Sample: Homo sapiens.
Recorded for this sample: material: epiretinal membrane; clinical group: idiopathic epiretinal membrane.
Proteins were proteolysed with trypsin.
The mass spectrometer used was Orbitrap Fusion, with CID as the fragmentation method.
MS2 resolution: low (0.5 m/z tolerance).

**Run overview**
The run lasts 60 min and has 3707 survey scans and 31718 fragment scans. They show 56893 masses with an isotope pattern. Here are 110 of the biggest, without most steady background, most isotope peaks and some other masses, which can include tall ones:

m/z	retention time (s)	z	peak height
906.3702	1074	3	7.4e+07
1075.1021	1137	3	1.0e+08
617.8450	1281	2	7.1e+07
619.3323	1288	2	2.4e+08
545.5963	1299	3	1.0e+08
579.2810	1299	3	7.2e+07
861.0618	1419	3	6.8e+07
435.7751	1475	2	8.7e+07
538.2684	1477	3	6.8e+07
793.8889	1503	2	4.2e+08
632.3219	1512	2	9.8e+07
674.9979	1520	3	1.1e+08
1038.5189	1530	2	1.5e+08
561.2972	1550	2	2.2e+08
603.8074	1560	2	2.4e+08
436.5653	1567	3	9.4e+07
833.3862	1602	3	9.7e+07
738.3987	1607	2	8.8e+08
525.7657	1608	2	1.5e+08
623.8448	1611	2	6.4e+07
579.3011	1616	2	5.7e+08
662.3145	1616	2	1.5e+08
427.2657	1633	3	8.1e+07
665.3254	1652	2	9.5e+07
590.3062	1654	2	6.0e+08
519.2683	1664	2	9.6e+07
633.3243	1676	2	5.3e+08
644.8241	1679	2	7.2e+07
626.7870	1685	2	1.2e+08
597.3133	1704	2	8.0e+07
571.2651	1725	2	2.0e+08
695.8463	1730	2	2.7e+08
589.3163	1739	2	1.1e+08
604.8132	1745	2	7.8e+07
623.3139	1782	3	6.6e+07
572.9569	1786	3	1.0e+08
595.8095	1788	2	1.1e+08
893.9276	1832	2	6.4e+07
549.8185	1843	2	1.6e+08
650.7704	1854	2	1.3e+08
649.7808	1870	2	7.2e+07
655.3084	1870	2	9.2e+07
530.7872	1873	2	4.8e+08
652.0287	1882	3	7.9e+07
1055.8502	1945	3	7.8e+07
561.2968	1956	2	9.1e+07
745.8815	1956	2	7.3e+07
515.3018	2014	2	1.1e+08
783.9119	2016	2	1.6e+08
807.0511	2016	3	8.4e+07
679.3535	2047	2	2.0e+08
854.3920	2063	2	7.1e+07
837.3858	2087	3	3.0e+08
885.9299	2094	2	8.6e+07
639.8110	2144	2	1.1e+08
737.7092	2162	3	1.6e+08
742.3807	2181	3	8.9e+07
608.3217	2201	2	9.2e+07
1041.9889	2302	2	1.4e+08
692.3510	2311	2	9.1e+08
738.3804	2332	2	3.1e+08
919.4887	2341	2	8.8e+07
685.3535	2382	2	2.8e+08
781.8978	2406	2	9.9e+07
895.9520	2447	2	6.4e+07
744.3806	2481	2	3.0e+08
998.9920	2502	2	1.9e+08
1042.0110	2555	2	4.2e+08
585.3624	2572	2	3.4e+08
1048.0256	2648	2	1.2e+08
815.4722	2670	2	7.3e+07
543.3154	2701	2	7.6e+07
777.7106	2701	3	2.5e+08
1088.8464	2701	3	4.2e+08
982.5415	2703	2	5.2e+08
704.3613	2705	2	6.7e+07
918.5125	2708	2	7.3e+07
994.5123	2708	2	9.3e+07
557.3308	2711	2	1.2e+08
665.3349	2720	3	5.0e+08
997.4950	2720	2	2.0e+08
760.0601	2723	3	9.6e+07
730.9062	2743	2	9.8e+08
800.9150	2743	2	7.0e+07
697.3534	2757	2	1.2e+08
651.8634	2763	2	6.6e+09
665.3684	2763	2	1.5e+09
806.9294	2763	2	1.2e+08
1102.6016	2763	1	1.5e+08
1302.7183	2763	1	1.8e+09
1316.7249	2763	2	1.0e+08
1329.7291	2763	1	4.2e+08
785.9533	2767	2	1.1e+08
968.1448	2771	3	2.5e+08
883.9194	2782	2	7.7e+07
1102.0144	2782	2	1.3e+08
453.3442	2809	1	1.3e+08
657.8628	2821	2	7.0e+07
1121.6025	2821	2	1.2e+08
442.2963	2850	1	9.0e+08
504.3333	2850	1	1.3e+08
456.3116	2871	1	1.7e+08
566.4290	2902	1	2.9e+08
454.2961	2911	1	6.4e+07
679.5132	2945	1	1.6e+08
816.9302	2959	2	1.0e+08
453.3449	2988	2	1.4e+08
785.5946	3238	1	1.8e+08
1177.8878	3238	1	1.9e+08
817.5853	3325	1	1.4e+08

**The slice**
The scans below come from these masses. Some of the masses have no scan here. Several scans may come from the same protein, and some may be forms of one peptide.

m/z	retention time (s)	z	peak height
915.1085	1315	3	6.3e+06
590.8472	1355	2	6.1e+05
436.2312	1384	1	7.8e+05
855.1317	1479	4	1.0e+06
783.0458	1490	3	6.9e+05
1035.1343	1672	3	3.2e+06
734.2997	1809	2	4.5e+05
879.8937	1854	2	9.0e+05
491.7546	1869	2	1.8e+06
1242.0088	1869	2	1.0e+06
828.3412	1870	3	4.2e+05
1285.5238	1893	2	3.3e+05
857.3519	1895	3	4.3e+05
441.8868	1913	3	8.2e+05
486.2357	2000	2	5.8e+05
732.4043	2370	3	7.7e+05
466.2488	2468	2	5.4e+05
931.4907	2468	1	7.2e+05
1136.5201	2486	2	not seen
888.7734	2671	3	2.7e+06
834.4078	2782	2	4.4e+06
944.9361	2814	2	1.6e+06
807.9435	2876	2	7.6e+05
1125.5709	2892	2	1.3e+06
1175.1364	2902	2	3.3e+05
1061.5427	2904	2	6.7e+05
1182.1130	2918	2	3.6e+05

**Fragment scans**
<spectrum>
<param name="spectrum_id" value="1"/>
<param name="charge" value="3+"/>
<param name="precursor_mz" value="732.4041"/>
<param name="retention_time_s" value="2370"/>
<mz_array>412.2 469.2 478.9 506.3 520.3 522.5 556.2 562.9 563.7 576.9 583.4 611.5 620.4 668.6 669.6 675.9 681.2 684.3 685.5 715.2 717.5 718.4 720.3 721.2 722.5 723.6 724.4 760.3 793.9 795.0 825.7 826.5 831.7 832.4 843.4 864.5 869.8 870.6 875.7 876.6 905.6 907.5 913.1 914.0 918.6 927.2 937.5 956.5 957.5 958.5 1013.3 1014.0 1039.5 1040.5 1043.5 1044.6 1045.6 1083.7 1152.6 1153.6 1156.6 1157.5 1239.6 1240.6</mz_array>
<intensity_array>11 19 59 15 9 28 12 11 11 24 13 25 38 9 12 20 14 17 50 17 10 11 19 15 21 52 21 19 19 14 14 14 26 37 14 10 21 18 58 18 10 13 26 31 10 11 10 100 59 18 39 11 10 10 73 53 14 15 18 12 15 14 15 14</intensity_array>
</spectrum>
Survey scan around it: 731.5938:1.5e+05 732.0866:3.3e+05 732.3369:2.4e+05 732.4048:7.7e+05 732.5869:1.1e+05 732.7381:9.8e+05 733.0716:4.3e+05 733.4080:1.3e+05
Identified fragments: 843.4 y8, 956.5 y9, 478.9 y9++, 1043.5 y10, 522.5 y10++, 1156.6 y11, 722.5 y14++, 1013.3 y20++, 469.2 b5, 1039.5 b11, 520.3 b11++, 1152.6 b12, 576.9 b12++, 1239.6 b13, 620.4 b13++, 826.5 y8-NH3, 957.5 y9 13C, 1044.6 y10 13C, 1153.6 b12 13C, 1157.5 y11 13C, 1240.6 b13 13C
Top candidate: GP(ox)P(ox)GKP(ox)GLSSLLSP(ox)GDINLLAK
Probability correct: 40%
Could also be: none of these (60%)
Source protein: Collagen alpha-1(XXII) chain (COL22A1, Q8NFW1), if the peptide is right

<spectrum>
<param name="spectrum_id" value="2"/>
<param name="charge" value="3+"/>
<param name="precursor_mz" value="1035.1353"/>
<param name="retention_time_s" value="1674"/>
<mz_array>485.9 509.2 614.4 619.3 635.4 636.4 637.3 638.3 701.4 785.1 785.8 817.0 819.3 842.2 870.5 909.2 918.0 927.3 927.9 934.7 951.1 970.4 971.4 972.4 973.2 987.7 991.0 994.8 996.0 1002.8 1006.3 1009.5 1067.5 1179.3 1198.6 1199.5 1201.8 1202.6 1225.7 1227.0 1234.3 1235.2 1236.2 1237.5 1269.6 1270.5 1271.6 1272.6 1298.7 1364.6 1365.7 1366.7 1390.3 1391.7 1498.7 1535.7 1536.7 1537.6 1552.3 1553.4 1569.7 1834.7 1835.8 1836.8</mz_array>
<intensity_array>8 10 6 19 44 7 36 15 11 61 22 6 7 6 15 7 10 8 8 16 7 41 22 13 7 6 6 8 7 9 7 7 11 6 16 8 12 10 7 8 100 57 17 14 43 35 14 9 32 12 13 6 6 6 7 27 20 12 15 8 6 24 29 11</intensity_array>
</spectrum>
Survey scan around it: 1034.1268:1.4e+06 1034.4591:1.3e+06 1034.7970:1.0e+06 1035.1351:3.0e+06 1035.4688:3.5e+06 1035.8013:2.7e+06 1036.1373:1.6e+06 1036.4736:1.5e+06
Identified fragments: 614.4 y6, 701.4 y7, 970.4 y10, 485.9 y10++, 1269.6 y13, 635.4 y13++, 785.1 y16++, 842.2 y17++, 870.5 y18++, 934.7 y19++, 1234.3 y25++, 1390.3 y29++, 509.2 b6, 637.3 b8, 1364.6 b15, 1535.7 b17, 1834.7 b20, 918.0 b20++, 1002.8 b22++, 1067.5 b23++, 638.3 b8 13C, 971.4 y10 13C, 1270.5 y13 13C, 1365.7 b15 13C, 1536.7 b17 13C, 1835.8 b20 13C
Top candidate: GPP(ox)GP(ox)AGAP(ox)GPQGFQGNP(ox)GEP(ox)GEP(ox)GVSGPMGPR
Probability correct: 20%
Could also be: GP(ox)P(ox)GPAGAP(ox)GPQGFQGNP(ox)GEP(ox)GEP(ox)GVSGPMGPR (15%); none of these (65%)
The fragments leave the site open.
Source protein: Collagen alpha-1(II) chain (COL2A1, P02458), if the peptide is right

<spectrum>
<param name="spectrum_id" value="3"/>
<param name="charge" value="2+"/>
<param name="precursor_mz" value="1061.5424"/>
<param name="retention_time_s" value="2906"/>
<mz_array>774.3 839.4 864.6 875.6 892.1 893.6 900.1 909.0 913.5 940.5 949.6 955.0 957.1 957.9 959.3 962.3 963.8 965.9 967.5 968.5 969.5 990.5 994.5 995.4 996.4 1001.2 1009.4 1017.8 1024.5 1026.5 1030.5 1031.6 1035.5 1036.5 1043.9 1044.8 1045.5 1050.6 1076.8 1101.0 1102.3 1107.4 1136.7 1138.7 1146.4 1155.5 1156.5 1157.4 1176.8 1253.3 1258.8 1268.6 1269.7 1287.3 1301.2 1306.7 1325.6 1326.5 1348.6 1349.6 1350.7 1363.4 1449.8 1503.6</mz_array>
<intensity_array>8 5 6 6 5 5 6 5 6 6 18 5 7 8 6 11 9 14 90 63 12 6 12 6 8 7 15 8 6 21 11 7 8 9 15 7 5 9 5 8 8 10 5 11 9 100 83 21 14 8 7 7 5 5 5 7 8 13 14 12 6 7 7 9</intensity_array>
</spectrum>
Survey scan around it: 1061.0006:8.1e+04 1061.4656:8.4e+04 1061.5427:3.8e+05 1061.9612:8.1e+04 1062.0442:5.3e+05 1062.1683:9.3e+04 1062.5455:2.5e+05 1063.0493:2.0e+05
Identified fragments: 774.3 y7, 1155.5 y11, 1268.6 y12, 1325.6 y13, 967.5 b9, 1348.6 b13, 1449.8 b14, 949.6 b9-H2O, 1036.5 a10, 968.5 b9 13C, 1156.5 y11 13C, 1269.7 y12 13C, 1349.6 b13 13C
Top candidate: ILVQDDLGLPNGLTFDAFSS
Probability correct: 90%
Could also be: none in contention
Source protein: Nidogen-1 (NID1, P14543)

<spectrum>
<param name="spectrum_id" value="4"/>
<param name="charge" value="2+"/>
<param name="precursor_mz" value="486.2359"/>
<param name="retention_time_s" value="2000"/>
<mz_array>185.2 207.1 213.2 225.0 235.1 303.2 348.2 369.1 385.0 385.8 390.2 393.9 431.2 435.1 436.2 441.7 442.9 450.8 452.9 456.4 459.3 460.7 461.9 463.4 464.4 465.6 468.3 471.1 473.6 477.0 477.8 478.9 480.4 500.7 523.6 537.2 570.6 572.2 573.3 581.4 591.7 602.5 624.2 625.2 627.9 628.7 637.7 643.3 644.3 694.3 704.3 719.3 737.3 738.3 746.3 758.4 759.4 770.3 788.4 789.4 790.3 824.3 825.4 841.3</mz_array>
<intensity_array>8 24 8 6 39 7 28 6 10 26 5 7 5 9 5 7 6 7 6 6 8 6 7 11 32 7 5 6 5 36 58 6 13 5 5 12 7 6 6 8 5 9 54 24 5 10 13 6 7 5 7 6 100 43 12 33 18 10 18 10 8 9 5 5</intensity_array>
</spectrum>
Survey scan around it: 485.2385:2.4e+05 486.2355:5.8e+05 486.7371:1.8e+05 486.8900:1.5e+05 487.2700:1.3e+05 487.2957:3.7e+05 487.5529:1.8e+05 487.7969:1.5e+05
Identified fragments: 390.2 y3, 537.2 y4, 624.2 y5, 737.3 y6, 369.1 y6++, 235.1 b2, 348.2 b3, 435.1 b4, 207.1 a2, 477.0 prec-H2O++, 625.2 y5 13C, 738.3 y6 13C
Top candidate: AYLSFHAY
Probability correct: 99%
Could also be: none in contention
Source protein: Carboxypeptidase A6 (CPA6, Q8N4T0)

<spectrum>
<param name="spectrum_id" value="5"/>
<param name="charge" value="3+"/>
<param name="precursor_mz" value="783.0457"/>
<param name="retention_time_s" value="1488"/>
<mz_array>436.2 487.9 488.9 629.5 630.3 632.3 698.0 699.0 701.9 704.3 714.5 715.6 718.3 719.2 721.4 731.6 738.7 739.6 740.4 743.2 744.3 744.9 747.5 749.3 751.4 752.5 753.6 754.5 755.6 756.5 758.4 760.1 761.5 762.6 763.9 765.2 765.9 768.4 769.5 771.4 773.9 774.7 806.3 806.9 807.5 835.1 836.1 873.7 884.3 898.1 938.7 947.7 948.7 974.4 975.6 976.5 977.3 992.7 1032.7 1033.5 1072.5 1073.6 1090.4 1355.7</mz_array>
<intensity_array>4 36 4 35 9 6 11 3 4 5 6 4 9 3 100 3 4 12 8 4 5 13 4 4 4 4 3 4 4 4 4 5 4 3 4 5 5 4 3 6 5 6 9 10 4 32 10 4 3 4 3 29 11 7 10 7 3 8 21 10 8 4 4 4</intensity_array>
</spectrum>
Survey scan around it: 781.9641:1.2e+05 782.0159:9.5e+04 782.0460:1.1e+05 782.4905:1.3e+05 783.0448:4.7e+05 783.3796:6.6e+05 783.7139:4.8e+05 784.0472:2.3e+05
Identified fragments: 974.4 y9, 487.9 y9++, 629.5 y12++, 714.5 y14++, 806.3 y16++, 835.1 y17++, 947.7 y19++, 1032.7 y21++, 721.4 y22+++, 1090.4 b12, 436.2 b5-H2O, 718.3 b8-H2O, 1355.7 b15-H2O
Top candidate: EGPP(ox)GPQGPSGLP(ox)GIP(ox)GEEGKEGR
Probability correct: 40%
Could also be: none of these (60%)
Source protein: Collagen alpha-1(XXII) chain (COL22A1, Q8NFW1), if the peptide is right

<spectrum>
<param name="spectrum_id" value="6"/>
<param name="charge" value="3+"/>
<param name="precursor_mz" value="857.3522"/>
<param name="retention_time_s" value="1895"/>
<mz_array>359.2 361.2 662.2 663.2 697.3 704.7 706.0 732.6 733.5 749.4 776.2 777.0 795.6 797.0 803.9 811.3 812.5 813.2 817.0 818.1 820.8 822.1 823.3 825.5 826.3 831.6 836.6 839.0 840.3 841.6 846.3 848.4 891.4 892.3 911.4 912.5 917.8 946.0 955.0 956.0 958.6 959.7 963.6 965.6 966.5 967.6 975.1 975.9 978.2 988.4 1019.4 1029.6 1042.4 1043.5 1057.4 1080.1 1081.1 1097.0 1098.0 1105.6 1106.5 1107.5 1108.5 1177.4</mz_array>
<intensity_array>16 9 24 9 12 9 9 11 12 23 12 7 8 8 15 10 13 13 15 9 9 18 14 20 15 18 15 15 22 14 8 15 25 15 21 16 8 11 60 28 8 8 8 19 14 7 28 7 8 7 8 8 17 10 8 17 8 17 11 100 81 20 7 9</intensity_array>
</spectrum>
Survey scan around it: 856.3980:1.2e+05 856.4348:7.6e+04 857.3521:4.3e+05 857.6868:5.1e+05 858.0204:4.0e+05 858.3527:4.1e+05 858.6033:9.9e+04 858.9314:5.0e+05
Identified fragments: 359.2 y3, 776.2 y6, 891.4 y7, 697.3 y11++, 797.0 y13++, 825.5 y14++, 911.4 y16++, 955.0 y17++, 1105.6 y20++, 361.2 b3, 662.2 b6, 749.4 b7, 1177.4 b12, 733.5 b14++, 840.3 b16++, 1042.4 b19++, 1019.4 y18-H2O++, 663.2 b6 13C, 777.0 y6 13C, 892.3 y7 13C
Top candidate: SC(cam)LPGFSGDGQAC(cam)QDVDEC(cam)QPSR
Probability correct: 99%
Could also be: none in contention
Source protein: Nidogen-1 (NID1, P14543)

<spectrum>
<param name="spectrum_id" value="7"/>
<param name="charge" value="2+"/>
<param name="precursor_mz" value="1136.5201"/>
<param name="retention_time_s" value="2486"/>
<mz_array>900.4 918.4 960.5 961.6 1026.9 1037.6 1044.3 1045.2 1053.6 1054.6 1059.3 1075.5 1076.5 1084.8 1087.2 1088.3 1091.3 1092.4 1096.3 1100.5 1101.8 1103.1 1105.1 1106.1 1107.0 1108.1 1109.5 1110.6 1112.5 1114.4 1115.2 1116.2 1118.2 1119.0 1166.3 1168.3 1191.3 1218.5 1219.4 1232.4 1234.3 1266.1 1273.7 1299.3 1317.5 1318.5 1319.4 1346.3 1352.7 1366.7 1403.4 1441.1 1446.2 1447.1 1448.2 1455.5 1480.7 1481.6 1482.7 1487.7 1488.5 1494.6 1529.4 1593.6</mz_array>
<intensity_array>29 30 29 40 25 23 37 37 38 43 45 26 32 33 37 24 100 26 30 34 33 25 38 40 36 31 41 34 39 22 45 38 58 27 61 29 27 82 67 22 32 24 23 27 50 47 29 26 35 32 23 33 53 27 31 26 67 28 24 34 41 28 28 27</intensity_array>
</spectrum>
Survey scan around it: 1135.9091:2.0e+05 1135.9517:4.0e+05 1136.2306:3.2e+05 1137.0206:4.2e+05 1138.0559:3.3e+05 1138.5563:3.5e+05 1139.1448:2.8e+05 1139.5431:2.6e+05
Identified fragments: 900.4 y7, 1044.3 y9, 1218.5 y11, 1317.5 y12, 1480.7 y13, 1593.6 y14, 1054.6 y20++, 1053.6 b10, 1114.4 y10-NH3, 1219.4 y11 13C, 1318.5 y12 13C, 1481.6 y13 13C
Top candidate: YGPASTTLYVSSGSSMDWAYK with an M+1 precursor
Probability correct: 90%
Could also be: none in contention
Source protein: Carboxypeptidase A6 (CPA6, Q8N4T0)

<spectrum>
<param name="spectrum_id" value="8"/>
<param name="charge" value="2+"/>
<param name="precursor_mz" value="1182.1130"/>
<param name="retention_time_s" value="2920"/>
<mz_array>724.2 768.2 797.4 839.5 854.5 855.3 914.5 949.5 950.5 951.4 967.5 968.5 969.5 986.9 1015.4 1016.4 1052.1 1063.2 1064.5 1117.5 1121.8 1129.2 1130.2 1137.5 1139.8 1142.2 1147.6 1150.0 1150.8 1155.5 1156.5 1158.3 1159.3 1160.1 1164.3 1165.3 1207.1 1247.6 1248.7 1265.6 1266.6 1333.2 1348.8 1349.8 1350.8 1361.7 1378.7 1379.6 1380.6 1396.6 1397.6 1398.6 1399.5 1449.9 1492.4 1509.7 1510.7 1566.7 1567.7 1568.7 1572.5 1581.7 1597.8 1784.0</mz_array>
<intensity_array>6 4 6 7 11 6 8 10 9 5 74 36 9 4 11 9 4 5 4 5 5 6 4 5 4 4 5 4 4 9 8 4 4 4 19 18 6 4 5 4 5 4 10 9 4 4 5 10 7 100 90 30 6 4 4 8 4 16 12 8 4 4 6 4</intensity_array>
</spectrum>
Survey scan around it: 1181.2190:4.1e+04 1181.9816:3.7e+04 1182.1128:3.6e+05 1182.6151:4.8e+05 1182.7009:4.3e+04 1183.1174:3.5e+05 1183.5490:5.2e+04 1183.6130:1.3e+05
Compared with scan 3, this peptide measures about 241.14 Da heavier. Shared peaks include scan 3's b9, b13 and b14. Moved by the same mass: scan 3's y7 to 1015.4 (y9 here), y11 to 1396.6 (y13 here), y12 to 1509.7 (y14 here), y13 to 1566.7 (y15 here).
Identified fragments: 914.5 y8, 1015.4 y9, 1396.6 y13, 1509.7 y14, 1566.7 y15, 797.4 b7, 854.5 b8, 967.5 b9, 1064.5 b10, 1348.8 b13, 1449.9 b14, 1378.7 y13-H2O, 1379.6 y13-NH3, 949.5 b9-H2O, 855.3 b8 13C, 968.5 b9 13C, 1349.8 b13 13C, 1380.6 y13-NH3 13C, 1397.6 y13 13C, 1510.7 y14 13C, 1567.7 y15 13C
Top candidate: ILVQDDLGLPNGLTFDAFSSQL
Probability correct: 90%
Could also be: none in contention
Source protein: Nidogen-1 (NID1, P14543)

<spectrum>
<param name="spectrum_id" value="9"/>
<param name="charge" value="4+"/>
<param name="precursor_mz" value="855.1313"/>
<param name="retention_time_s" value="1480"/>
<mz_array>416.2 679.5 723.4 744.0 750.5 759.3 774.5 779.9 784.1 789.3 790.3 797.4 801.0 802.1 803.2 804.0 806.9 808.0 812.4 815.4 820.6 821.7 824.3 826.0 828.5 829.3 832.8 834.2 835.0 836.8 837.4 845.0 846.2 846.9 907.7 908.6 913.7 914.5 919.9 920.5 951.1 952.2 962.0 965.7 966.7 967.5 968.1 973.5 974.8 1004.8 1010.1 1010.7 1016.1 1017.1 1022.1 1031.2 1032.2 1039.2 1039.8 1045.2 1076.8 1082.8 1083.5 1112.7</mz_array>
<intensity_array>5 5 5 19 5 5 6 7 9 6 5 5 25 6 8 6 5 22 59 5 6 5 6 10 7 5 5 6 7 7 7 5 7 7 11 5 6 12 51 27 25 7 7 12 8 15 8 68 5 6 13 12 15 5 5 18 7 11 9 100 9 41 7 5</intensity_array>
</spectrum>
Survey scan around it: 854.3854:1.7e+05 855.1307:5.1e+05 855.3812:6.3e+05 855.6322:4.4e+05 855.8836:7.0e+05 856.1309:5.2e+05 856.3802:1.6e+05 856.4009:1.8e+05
Identified fragments: 416.2 y4, 744.0 y14++, 801.0 y15++, 907.7 y17++, 951.1 y18++, 1031.2 y19++, 1112.7 y20++, 826.0 y22+++, 919.9 y25+++, 973.5 y26+++, 1016.1 y27+++, 1045.2 y28+++, 1082.8 y29+++, 803.2 b14++
Top candidate: TALSQC(cam)PQGHNYC(cam)SVNNGGC(cam)THLC(cam)LATPGSR
Probability correct: 99%
Could also be: none in contention
Source protein: Nidogen-1 (NID1, P14543)

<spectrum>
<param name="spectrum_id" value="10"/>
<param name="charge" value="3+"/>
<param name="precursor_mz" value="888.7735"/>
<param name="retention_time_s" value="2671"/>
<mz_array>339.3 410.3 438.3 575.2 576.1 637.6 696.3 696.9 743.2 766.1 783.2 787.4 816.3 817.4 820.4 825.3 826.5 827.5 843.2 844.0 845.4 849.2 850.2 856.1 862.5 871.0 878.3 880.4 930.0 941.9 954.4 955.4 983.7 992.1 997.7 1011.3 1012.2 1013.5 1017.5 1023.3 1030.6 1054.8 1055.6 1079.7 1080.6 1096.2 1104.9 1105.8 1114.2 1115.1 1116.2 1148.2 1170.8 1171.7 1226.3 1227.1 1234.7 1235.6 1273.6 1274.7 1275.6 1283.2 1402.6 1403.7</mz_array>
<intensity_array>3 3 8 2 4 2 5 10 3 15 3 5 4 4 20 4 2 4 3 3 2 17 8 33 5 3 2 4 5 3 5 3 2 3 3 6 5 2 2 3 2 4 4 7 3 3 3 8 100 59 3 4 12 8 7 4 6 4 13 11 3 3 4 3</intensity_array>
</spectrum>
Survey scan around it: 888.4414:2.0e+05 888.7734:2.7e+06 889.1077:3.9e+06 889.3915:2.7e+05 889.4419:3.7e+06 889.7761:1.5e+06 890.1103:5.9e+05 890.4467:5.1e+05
Identified fragments: 1013.5 y8, 1273.6 y10, 1402.6 y11, 992.1 y17++, 1114.2 y19++, 1170.8 y20++, 1283.2 y22++, 856.1 y22+++, 438.3 b4, 1079.7 b19++, 1148.2 b20++, 766.1 b20+++, 820.4 b21+++, 849.2 b22+++, 1274.7 y10 13C, 1403.7 y11 13C
Top candidate: VPQIPFGSSVHIEPYTELYHYST
Probability correct: 99%
Could also be: none in contention
Source protein: Nidogen-1 (NID1, P14543)

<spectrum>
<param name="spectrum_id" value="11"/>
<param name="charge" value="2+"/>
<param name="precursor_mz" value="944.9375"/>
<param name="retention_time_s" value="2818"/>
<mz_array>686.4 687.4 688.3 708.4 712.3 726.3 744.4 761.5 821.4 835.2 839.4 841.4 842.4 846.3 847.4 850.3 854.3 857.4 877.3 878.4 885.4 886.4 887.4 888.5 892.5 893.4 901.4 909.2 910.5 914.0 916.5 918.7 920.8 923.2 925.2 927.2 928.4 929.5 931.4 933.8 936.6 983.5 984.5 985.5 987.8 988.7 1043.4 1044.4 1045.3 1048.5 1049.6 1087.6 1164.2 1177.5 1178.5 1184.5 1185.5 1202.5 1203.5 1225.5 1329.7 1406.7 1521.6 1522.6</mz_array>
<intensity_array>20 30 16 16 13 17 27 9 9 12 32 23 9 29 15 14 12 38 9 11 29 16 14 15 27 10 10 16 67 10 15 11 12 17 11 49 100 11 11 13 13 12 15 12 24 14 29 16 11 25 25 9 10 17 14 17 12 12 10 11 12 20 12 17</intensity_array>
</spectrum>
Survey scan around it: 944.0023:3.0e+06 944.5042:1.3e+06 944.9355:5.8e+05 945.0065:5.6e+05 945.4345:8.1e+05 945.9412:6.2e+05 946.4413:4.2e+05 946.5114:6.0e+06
Identified fragments: 712.3 y7, 841.4 y8, 1202.5 y11, 687.4 b7, 850.3 b8, 1048.5 b10, 1177.5 b11, 1521.6 b15, 931.4 b9-H2O, 688.3 b7 13C, 842.4 y8 13C, 1178.5 b11 13C, 1203.5 y11 13C
Top candidate: WGDAGAEYVVESTGVFTT
Probability correct: 75%
Could also be: none of these (25%)
Source protein: Glyceraldehyde-3-phosphate dehydrogenase (GAPDH, P04406), if the peptide is right

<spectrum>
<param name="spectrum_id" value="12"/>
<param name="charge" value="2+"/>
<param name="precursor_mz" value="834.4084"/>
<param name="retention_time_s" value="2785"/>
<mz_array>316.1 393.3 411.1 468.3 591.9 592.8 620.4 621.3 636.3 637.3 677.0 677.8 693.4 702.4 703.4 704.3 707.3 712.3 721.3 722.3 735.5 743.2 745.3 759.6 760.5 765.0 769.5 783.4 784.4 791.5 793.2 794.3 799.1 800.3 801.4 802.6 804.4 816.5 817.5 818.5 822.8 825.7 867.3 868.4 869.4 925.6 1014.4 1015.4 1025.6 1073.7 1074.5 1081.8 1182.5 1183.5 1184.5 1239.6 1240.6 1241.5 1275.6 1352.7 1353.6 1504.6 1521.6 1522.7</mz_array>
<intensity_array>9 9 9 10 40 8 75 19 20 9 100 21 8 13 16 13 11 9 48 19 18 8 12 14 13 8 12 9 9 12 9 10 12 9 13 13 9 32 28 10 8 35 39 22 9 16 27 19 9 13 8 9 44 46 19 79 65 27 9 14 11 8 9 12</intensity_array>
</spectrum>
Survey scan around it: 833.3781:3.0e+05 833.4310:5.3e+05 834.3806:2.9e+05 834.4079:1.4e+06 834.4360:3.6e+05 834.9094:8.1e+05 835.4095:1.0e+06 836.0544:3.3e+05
Identified fragments: 393.3 y3, 707.3 y5, 867.3 y6, 1014.4 y7, 1182.5 y9, 591.9 y9++, 1239.6 y10, 620.4 y10++, 1352.7 y11, 677.0 y11++, 316.1 b2, 801.4 b7, 1275.6 b10, 1521.6 b12, 411.1 b3-H2O, 636.3 b6-H2O, 783.4 b7-H2O, 1504.6 b12-NH3, 825.7 prec-H2O++, 637.3 b6-H2O 13C, 868.4 y6 13C, 1015.4 y7 13C, 1240.6 y10 13C, 1353.6 y11 13C
Top candidate: EWIGPAFC(cam)QWFVK
Probability correct: 99%
Could also be: none in contention
Source protein: Carboxypeptidase A6 (CPA6, Q8N4T0)

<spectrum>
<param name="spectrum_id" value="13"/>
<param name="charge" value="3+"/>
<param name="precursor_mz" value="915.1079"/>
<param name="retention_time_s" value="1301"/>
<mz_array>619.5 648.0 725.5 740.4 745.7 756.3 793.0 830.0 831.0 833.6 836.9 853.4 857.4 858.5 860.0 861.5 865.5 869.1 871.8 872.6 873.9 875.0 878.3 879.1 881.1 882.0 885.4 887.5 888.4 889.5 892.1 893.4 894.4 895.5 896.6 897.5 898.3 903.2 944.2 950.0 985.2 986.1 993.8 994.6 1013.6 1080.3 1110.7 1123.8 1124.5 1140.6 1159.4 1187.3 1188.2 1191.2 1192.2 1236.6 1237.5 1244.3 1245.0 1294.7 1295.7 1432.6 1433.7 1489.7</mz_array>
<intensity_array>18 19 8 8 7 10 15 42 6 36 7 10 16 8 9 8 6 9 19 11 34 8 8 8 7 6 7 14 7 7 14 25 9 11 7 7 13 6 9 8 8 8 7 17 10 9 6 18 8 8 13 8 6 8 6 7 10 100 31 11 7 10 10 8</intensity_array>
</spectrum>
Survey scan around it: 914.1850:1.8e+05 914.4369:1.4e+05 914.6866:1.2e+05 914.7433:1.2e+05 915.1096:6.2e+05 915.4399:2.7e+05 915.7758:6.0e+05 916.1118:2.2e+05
Identified fragments: 756.3 y8, 857.4 y9, 1140.6 y12, 1237.5 y13, 619.5 y13++, 1294.7 y14, 648.0 y14++, 1080.3 y23++, 1123.8 y24++, 1159.4 y25++, 1244.3 y27++, 830.0 y27+++, 725.5 b16++, 944.2 b21++, 895.5 b10-H2O, 1236.6 b14-NH3, 1191.2 b27-H2O++, 885.4 a10, 887.5 y19++ or b20++, 858.5 y9 13C, 896.6 b10-H2O 13C, 1295.7 y14 13C
Top candidate: QGAP(ox)GASGDRGP(ox)P(ox)GPVGPP(ox)GLTGPAGEP(ox)GR
Probability correct: 60%
Could also be: none of these (40%)
Source protein: Collagen alpha-1(II) chain (COL2A1, P02458), if the peptide is right

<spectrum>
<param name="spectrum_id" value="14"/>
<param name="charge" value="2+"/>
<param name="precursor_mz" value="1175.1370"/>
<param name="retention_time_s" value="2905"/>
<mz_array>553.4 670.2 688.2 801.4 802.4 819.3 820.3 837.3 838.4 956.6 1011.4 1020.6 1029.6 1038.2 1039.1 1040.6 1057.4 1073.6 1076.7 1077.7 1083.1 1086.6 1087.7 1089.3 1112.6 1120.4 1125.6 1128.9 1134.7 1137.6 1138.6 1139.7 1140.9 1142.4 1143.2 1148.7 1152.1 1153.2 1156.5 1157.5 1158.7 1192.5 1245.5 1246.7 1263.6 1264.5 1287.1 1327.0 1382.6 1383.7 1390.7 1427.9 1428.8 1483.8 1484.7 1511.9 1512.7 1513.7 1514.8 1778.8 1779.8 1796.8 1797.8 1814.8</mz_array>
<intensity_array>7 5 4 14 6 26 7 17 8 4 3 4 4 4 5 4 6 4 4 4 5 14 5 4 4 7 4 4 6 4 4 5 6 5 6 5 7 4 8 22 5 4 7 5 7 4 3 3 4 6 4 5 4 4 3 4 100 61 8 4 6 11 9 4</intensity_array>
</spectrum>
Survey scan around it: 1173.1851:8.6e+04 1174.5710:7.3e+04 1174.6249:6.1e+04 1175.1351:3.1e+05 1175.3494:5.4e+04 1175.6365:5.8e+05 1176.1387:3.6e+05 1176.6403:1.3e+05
Identified fragments: 553.4 y6, 1029.6 y10, 1086.6 y11, 1512.7 y15, 837.3 b8, 1263.6 b12, 1483.8 b14, 1796.8 b17, 819.3 b8-H2O, 1245.5 b12-H2O, 1778.8 b17-H2O, 820.3 b8-H2O 13C, 838.4 b8 13C, 1087.7 y11 13C, 1246.7 b12-H2O 13C, 1264.5 b12 13C, 1484.7 b14 13C, 1513.7 y15 13C, 1797.8 b17 13C
Top candidate: SYTAISTIPETVGYSLLPLAPVG
Probability correct: 90%
Could also be: none in contention
Source protein: Nidogen-1 (NID1, P14543)

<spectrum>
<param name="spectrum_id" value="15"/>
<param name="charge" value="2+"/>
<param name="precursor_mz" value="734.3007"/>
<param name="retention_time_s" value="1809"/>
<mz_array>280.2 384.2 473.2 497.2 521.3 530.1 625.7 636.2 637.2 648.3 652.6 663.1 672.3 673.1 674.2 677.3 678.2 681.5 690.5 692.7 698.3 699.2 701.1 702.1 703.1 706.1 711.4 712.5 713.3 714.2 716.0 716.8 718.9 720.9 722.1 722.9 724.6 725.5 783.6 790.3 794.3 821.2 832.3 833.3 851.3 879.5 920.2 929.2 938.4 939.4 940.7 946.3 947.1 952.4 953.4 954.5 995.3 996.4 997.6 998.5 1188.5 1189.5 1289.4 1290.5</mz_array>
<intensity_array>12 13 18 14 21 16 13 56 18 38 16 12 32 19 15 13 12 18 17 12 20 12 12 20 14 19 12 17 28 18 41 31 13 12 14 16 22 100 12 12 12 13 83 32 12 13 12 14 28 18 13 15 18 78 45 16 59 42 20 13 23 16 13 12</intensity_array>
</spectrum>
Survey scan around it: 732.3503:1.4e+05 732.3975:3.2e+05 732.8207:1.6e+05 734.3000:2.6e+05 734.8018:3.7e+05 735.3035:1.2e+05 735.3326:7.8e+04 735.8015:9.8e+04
Identified fragments: 280.2 y2, 530.1 y4, 674.2 y6, 832.3 y8, 995.3 y9, 473.2 b4, 636.2 b5, 794.3 b7, 851.3 b8, 938.4 b9, 1188.5 b11, 1289.4 b12, 725.5 prec-H2O++, 637.2 b5 13C, 833.3 y8 13C, 939.4 b9 13C, 996.4 y9 13C, 1189.5 b11 13C, 1290.5 b12 13C
Top candidate: AQC(cam)IYTGGSSYTC(cam)
Probability correct: 99%
Could also be: none in contention
Source protein: Nidogen-1 (NID1, P14543)

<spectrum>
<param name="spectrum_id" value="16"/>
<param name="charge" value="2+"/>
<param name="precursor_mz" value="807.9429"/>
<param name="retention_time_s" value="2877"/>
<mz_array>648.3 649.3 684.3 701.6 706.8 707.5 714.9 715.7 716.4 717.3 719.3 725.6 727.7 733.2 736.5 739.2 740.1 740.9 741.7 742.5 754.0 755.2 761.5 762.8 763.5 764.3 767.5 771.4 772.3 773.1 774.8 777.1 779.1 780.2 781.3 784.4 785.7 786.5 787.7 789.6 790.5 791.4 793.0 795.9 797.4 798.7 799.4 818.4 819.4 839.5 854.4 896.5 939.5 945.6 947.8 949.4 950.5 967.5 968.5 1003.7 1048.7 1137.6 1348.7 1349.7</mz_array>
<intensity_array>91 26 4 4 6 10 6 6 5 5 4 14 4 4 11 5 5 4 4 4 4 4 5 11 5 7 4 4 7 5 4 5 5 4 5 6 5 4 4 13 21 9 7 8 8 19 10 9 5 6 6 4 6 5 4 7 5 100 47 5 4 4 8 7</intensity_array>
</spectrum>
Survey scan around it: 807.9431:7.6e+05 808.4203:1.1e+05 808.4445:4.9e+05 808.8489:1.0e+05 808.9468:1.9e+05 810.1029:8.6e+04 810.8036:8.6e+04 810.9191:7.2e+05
Against scan 3, this peptide measures about 507.20 Da lighter. Recurring here: scan 3's b9 and b13. Moved by the same mass: that scan's y11 to 648.3 (y6 here), y12 to 761.5 (y7 here), y13 to 818.4 (y8 here).
Identified fragments: 648.3 y6, 761.5 y7, 818.4 y8, 684.3 b6, 797.4 b7, 854.4 b8, 967.5 b9, 1348.7 b13, 949.4 b9-H2O, 798.7 prec-H2O++, 649.3 y6 13C, 819.4 y8 13C, 968.5 b9 13C, 1349.7 b13 13C
Top candidate: ILVQDDLGLPNGLTF
Probability correct: 85%
Could also be: none of these (15%)
Source protein: Nidogen-1 (NID1, P14543)

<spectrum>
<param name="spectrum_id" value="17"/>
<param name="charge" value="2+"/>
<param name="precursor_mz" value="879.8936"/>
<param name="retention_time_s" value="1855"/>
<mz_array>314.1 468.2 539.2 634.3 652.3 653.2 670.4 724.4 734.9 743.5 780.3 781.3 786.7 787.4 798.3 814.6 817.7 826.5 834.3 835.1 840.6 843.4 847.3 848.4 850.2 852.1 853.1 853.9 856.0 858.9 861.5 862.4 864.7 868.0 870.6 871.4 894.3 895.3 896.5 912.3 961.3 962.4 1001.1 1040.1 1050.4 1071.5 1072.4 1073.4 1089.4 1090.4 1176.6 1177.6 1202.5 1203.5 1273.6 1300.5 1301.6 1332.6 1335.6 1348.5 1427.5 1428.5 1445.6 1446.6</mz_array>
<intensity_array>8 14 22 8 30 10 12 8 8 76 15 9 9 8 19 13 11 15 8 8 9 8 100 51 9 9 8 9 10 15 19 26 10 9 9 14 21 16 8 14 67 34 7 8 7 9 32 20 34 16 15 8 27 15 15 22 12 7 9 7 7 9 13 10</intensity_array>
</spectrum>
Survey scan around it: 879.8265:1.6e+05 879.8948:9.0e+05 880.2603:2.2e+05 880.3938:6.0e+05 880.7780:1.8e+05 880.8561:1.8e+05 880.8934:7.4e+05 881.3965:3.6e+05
Identified fragments: 314.1 y3, 847.3 y7, 961.3 y8, 1089.4 y9, 1202.5 y10, 1273.6 y11, 743.5 y13++, 670.4 b7, 798.3 b8, 912.3 b9, 1332.6 b12, 1445.6 b13, 1072.4 y9-NH3, 468.2 b5-H2O, 539.2 b6-H2O, 652.3 b7-H2O, 780.3 b8-H2O, 894.3 b9-H2O, 1427.5 b13-H2O, 1428.5 b13-NH3, 653.2 b7-H2O 13C, 848.4 y7 13C, 962.4 y8 13C, 1073.4 y9-NH3 13C, 1090.4 y9 13C, 1203.5 y10 13C, 1446.6 b13 13C
Top candidate: EGSPDALQNPC(cam)YIGTH
Probability correct: 99%
Could also be: none in contention
Source protein: Nidogen-1 (NID1, P14543)

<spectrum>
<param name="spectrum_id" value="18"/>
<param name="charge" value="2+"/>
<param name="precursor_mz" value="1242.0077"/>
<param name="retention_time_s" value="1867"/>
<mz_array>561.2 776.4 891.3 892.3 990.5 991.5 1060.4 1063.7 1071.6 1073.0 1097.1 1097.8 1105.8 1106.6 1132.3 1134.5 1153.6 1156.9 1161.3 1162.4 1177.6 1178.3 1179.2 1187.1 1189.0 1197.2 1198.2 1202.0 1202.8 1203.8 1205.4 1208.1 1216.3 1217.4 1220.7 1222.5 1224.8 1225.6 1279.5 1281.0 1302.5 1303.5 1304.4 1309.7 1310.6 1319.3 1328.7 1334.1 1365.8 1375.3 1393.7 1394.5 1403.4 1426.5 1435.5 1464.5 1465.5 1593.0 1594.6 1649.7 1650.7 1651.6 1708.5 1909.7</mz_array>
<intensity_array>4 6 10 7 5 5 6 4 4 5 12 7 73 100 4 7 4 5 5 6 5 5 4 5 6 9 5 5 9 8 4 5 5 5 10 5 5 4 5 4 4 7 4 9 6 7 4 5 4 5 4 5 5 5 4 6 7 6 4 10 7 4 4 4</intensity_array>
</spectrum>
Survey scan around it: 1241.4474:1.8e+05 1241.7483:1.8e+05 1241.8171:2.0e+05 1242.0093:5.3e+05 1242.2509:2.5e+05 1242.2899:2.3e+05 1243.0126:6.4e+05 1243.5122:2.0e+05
Identified fragments: 776.4 y6, 990.5 y8, 1393.7 y11, 1464.5 y12, 1649.7 y14, 1222.5 a12, 891.3 y7 or b9, 1105.8 y20++ or y9, 1650.7 y14 13C
Top candidate: C(cam)LPGFSGDGQAC(cam)QDVDEC(cam)QPSR
Probability correct: 90%
Could also be: none in contention
Source protein: Nidogen-1 (NID1, P14543)

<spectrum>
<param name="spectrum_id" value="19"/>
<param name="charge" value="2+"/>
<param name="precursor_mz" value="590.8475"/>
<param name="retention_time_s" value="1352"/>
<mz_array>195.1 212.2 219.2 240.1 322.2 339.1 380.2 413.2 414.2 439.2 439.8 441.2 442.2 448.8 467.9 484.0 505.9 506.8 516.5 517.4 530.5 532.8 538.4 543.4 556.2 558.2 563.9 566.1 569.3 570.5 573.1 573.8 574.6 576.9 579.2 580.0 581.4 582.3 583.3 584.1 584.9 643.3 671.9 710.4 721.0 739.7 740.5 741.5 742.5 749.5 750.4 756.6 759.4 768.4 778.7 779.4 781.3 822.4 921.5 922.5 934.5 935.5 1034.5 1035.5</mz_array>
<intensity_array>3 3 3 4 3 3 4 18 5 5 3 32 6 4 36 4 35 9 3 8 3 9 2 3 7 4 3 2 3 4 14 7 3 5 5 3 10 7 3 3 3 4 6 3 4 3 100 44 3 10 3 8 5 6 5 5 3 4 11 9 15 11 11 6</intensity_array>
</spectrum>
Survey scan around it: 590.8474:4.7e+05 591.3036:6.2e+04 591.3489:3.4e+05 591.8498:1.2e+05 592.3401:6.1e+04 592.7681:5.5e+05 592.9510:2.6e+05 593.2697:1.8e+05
Identified fragments: 322.2 y6++, 740.5 y7, 439.2 y8++, 934.5 y9, 467.9 y9++, 517.4 y10++, 441.2 b4, 538.4 b5, 822.4 b8, 921.5 b9, 1034.5 b10, 219.2 a2, 413.2 a4, 442.2 b4 13C, 741.5 y7 13C, 922.5 b9 13C, 1035.5 b10 13C
Top candidate: FVGHPGNLVIK
Probability correct: 99%
Could also be: none in contention
Source protein: Nidogen-1 (NID1, P14543)

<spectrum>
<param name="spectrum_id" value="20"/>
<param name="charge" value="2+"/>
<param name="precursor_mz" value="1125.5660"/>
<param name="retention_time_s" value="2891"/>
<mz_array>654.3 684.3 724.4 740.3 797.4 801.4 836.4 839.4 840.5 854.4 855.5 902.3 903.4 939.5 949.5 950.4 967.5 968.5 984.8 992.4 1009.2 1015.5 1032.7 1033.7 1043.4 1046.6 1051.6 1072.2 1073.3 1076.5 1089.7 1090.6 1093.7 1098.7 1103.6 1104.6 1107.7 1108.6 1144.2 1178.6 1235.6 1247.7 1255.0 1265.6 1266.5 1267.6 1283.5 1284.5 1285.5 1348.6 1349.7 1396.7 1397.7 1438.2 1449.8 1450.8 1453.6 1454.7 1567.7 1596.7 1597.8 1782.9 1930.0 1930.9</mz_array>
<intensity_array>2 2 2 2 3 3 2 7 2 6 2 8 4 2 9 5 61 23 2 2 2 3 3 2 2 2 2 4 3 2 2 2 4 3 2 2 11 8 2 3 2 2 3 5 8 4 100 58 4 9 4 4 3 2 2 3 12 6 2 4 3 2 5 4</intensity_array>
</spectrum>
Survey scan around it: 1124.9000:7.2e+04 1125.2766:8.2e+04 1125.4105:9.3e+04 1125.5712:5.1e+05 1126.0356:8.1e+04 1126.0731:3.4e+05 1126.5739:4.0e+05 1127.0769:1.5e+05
Relative to scan 8, this peptide measures about 113.09 Da lighter. The peaks in common include that scan's b7, b8, b9, b13 and b14. Moved by the same mass: that scan's y8 to 801.4 (y7 here), y9 to 902.3 (y8 here), y13 to 1283.5 (y12 here), y14 to 1396.7 (y13 here), y15 to 1453.6 (y14 here).
Identified fragments: 654.3 y6, 801.4 y7, 902.3 y8, 1015.5 y9, 1283.5 y12, 1396.7 y13, 1453.6 y14, 684.3 b6, 797.4 b7, 854.4 b8, 967.5 b9, 1178.6 b11, 1235.6 b12, 1348.6 b13, 1449.8 b14, 1596.7 b15, 1782.9 b17, 1930.0 b18, 1265.6 y12-H2O, 1266.5 y12-NH3, 949.5 b9-H2O, 1046.6 b10-H2O, 939.5 a9, 855.5 b8 13C, 903.4 y8 13C, 968.5 b9 13C, 1267.6 y12-NH3 13C, 1284.5 y12 13C, 1349.7 b13 13C, 1397.7 y13 13C, 1450.8 b14 13C, 1454.7 y14 13C, 1597.8 b15 13C, 1930.9 b18 13C
Top candidate: ILVQDDLGLPNGLTFDAFSSQ
Probability correct: 99%
Could also be: none in contention
Source protein: Nidogen-1 (NID1, P14543)

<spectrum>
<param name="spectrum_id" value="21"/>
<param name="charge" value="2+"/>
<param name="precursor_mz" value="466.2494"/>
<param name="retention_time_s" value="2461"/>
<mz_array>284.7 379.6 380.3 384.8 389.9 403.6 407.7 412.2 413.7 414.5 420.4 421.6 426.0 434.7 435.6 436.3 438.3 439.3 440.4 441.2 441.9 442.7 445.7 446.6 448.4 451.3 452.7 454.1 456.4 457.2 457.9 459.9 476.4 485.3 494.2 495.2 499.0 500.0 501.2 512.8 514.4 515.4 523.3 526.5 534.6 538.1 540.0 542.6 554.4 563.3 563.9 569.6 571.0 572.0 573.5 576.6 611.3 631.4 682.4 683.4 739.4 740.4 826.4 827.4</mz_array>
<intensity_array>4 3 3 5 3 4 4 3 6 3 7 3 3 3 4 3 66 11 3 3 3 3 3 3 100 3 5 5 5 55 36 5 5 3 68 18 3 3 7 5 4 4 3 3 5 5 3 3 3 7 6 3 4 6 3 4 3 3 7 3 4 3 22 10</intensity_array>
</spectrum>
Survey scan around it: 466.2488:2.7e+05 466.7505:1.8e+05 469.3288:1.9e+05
Identified fragments: 494.2 y5, 438.3 b4, 682.4 b6, 739.4 b7, 826.4 b8, 457.2 prec-H2O++, 439.3 b4 13C, 495.2 y5 13C, 683.4 b6 13C, 827.4 b8 13C
Top candidate: VPQIPFGSS
Probability correct: 90%
Could also be: none in contention
Source protein: Nidogen-1 (NID1, P14543)

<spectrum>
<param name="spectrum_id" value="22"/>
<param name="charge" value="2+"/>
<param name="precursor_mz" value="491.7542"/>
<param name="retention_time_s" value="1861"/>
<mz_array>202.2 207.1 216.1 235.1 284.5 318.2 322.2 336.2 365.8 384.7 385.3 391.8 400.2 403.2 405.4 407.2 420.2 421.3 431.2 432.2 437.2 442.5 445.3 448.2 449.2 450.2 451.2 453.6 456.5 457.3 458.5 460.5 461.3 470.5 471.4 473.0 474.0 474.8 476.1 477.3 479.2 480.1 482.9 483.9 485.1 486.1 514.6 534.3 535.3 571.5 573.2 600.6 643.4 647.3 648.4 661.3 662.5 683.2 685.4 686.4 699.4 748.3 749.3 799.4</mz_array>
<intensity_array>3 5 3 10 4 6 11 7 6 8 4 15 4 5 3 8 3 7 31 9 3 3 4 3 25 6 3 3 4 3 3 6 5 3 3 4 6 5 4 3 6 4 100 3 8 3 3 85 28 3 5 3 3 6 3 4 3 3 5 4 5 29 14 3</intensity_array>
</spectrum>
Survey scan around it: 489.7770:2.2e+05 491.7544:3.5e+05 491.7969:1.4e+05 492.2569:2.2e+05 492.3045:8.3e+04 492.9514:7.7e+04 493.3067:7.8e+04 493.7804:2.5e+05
Identified fragments: 322.2 y2, 437.2 y3, 534.3 y4, 647.3 y5, 748.3 y6, 235.1 b2, 336.2 b3, 449.2 b4, 661.3 b6, 420.2 y3-NH3, 318.2 b3-H2O, 431.2 b4-H2O, 643.4 b6-H2O, 207.1 a2, 482.9 prec-H2O++, 432.2 b4-H2O 13C, 450.2 b4 13C, 535.3 y4 13C, 749.3 y6 13C
Top candidate: YATIPN(deam)FR
Probability correct: 99%
Could also be: none in contention
Source protein: Carboxypeptidase A6 (CPA6, Q8N4T0)

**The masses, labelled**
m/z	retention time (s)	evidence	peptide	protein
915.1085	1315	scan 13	QGAP(ox)GASGDRGP(ox)P(ox)GPVGPP(ox)GLTGPAGEP(ox)GR (uncertain)	COL2A1, if the peptide is right
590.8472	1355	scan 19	FVGHPGNLVIK	NID1
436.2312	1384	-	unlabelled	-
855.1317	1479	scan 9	TALSQC(cam)PQGHNYC(cam)SVNNGGC(cam)THLC(cam)LATPGSR	NID1
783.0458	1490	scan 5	EGPP(ox)GPQGPSGLP(ox)GIP(ox)GEEGKEGR (only a guess)	COL22A1, if the peptide is right
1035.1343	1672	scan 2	GPP(ox)GP(ox)AGAP(ox)GPQGFQGNP(ox)GEP(ox)GEP(ox)GVSGPMGPR (only a guess)	COL2A1, if the peptide is right
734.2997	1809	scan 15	AQC(cam)IYTGGSSYTC(cam)	NID1
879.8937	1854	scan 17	EGSPDALQNPC(cam)YIGTH	NID1
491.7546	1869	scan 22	YATIPN(deam)FR	CPA6
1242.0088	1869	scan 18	C(cam)LPGFSGDGQAC(cam)QDVDEC(cam)QPSR	NID1
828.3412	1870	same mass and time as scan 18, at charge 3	C(cam)LPGFSGDGQAC(cam)QDVDEC(cam)QPSR	NID1
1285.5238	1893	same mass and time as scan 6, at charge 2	SC(cam)LPGFSGDGQAC(cam)QDVDEC(cam)QPSR	NID1
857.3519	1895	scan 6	SC(cam)LPGFSGDGQAC(cam)QDVDEC(cam)QPSR	NID1
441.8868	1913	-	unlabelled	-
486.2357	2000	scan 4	AYLSFHAY	CPA6
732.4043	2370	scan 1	GP(ox)P(ox)GKP(ox)GLSSLLSP(ox)GDINLLAK (only a guess)	COL22A1, if the peptide is right
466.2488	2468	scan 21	VPQIPFGSS	NID1
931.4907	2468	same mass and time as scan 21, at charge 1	VPQIPFGSS	NID1
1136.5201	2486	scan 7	YGPASTTLYVSSGSSMDWAYK with an M+1 precursor	CPA6
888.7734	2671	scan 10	VPQIPFGSSVHIEPYTELYHYST	NID1
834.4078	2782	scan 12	EWIGPAFC(cam)QWFVK	CPA6
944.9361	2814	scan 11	WGDAGAEYVVESTGVFTT (uncertain)	GAPDH, if the peptide is right
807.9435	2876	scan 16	ILVQDDLGLPNGLTF	NID1
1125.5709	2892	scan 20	ILVQDDLGLPNGLTFDAFSSQ	NID1
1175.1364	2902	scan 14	SYTAISTIPETVGYSLLPLAPVG	NID1
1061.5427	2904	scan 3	ILVQDDLGLPNGLTFDAFSS	NID1
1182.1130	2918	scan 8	ILVQDDLGLPNGLTFDAFSSQL	NID1

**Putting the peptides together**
- Scans 3, 6, 8, 9, 10, 14, 15, 16, 17, 18, 19, 20 and 21: 13 peptides of Nidogen-1 (NID1, P14543). These scans cover residues 469-491, 524-534, 556-578, 662-677, 775-810, 1102-1123 and 1200-1230 of its 1247 residues.
- Scans 4, 7, 12 and 22: 4 peptides of Carboxypeptidase A6 (CPA6, Q8N4T0). These scans cover residues 199-211, 319-326, 338-345 and 368-388 of its 437 residues.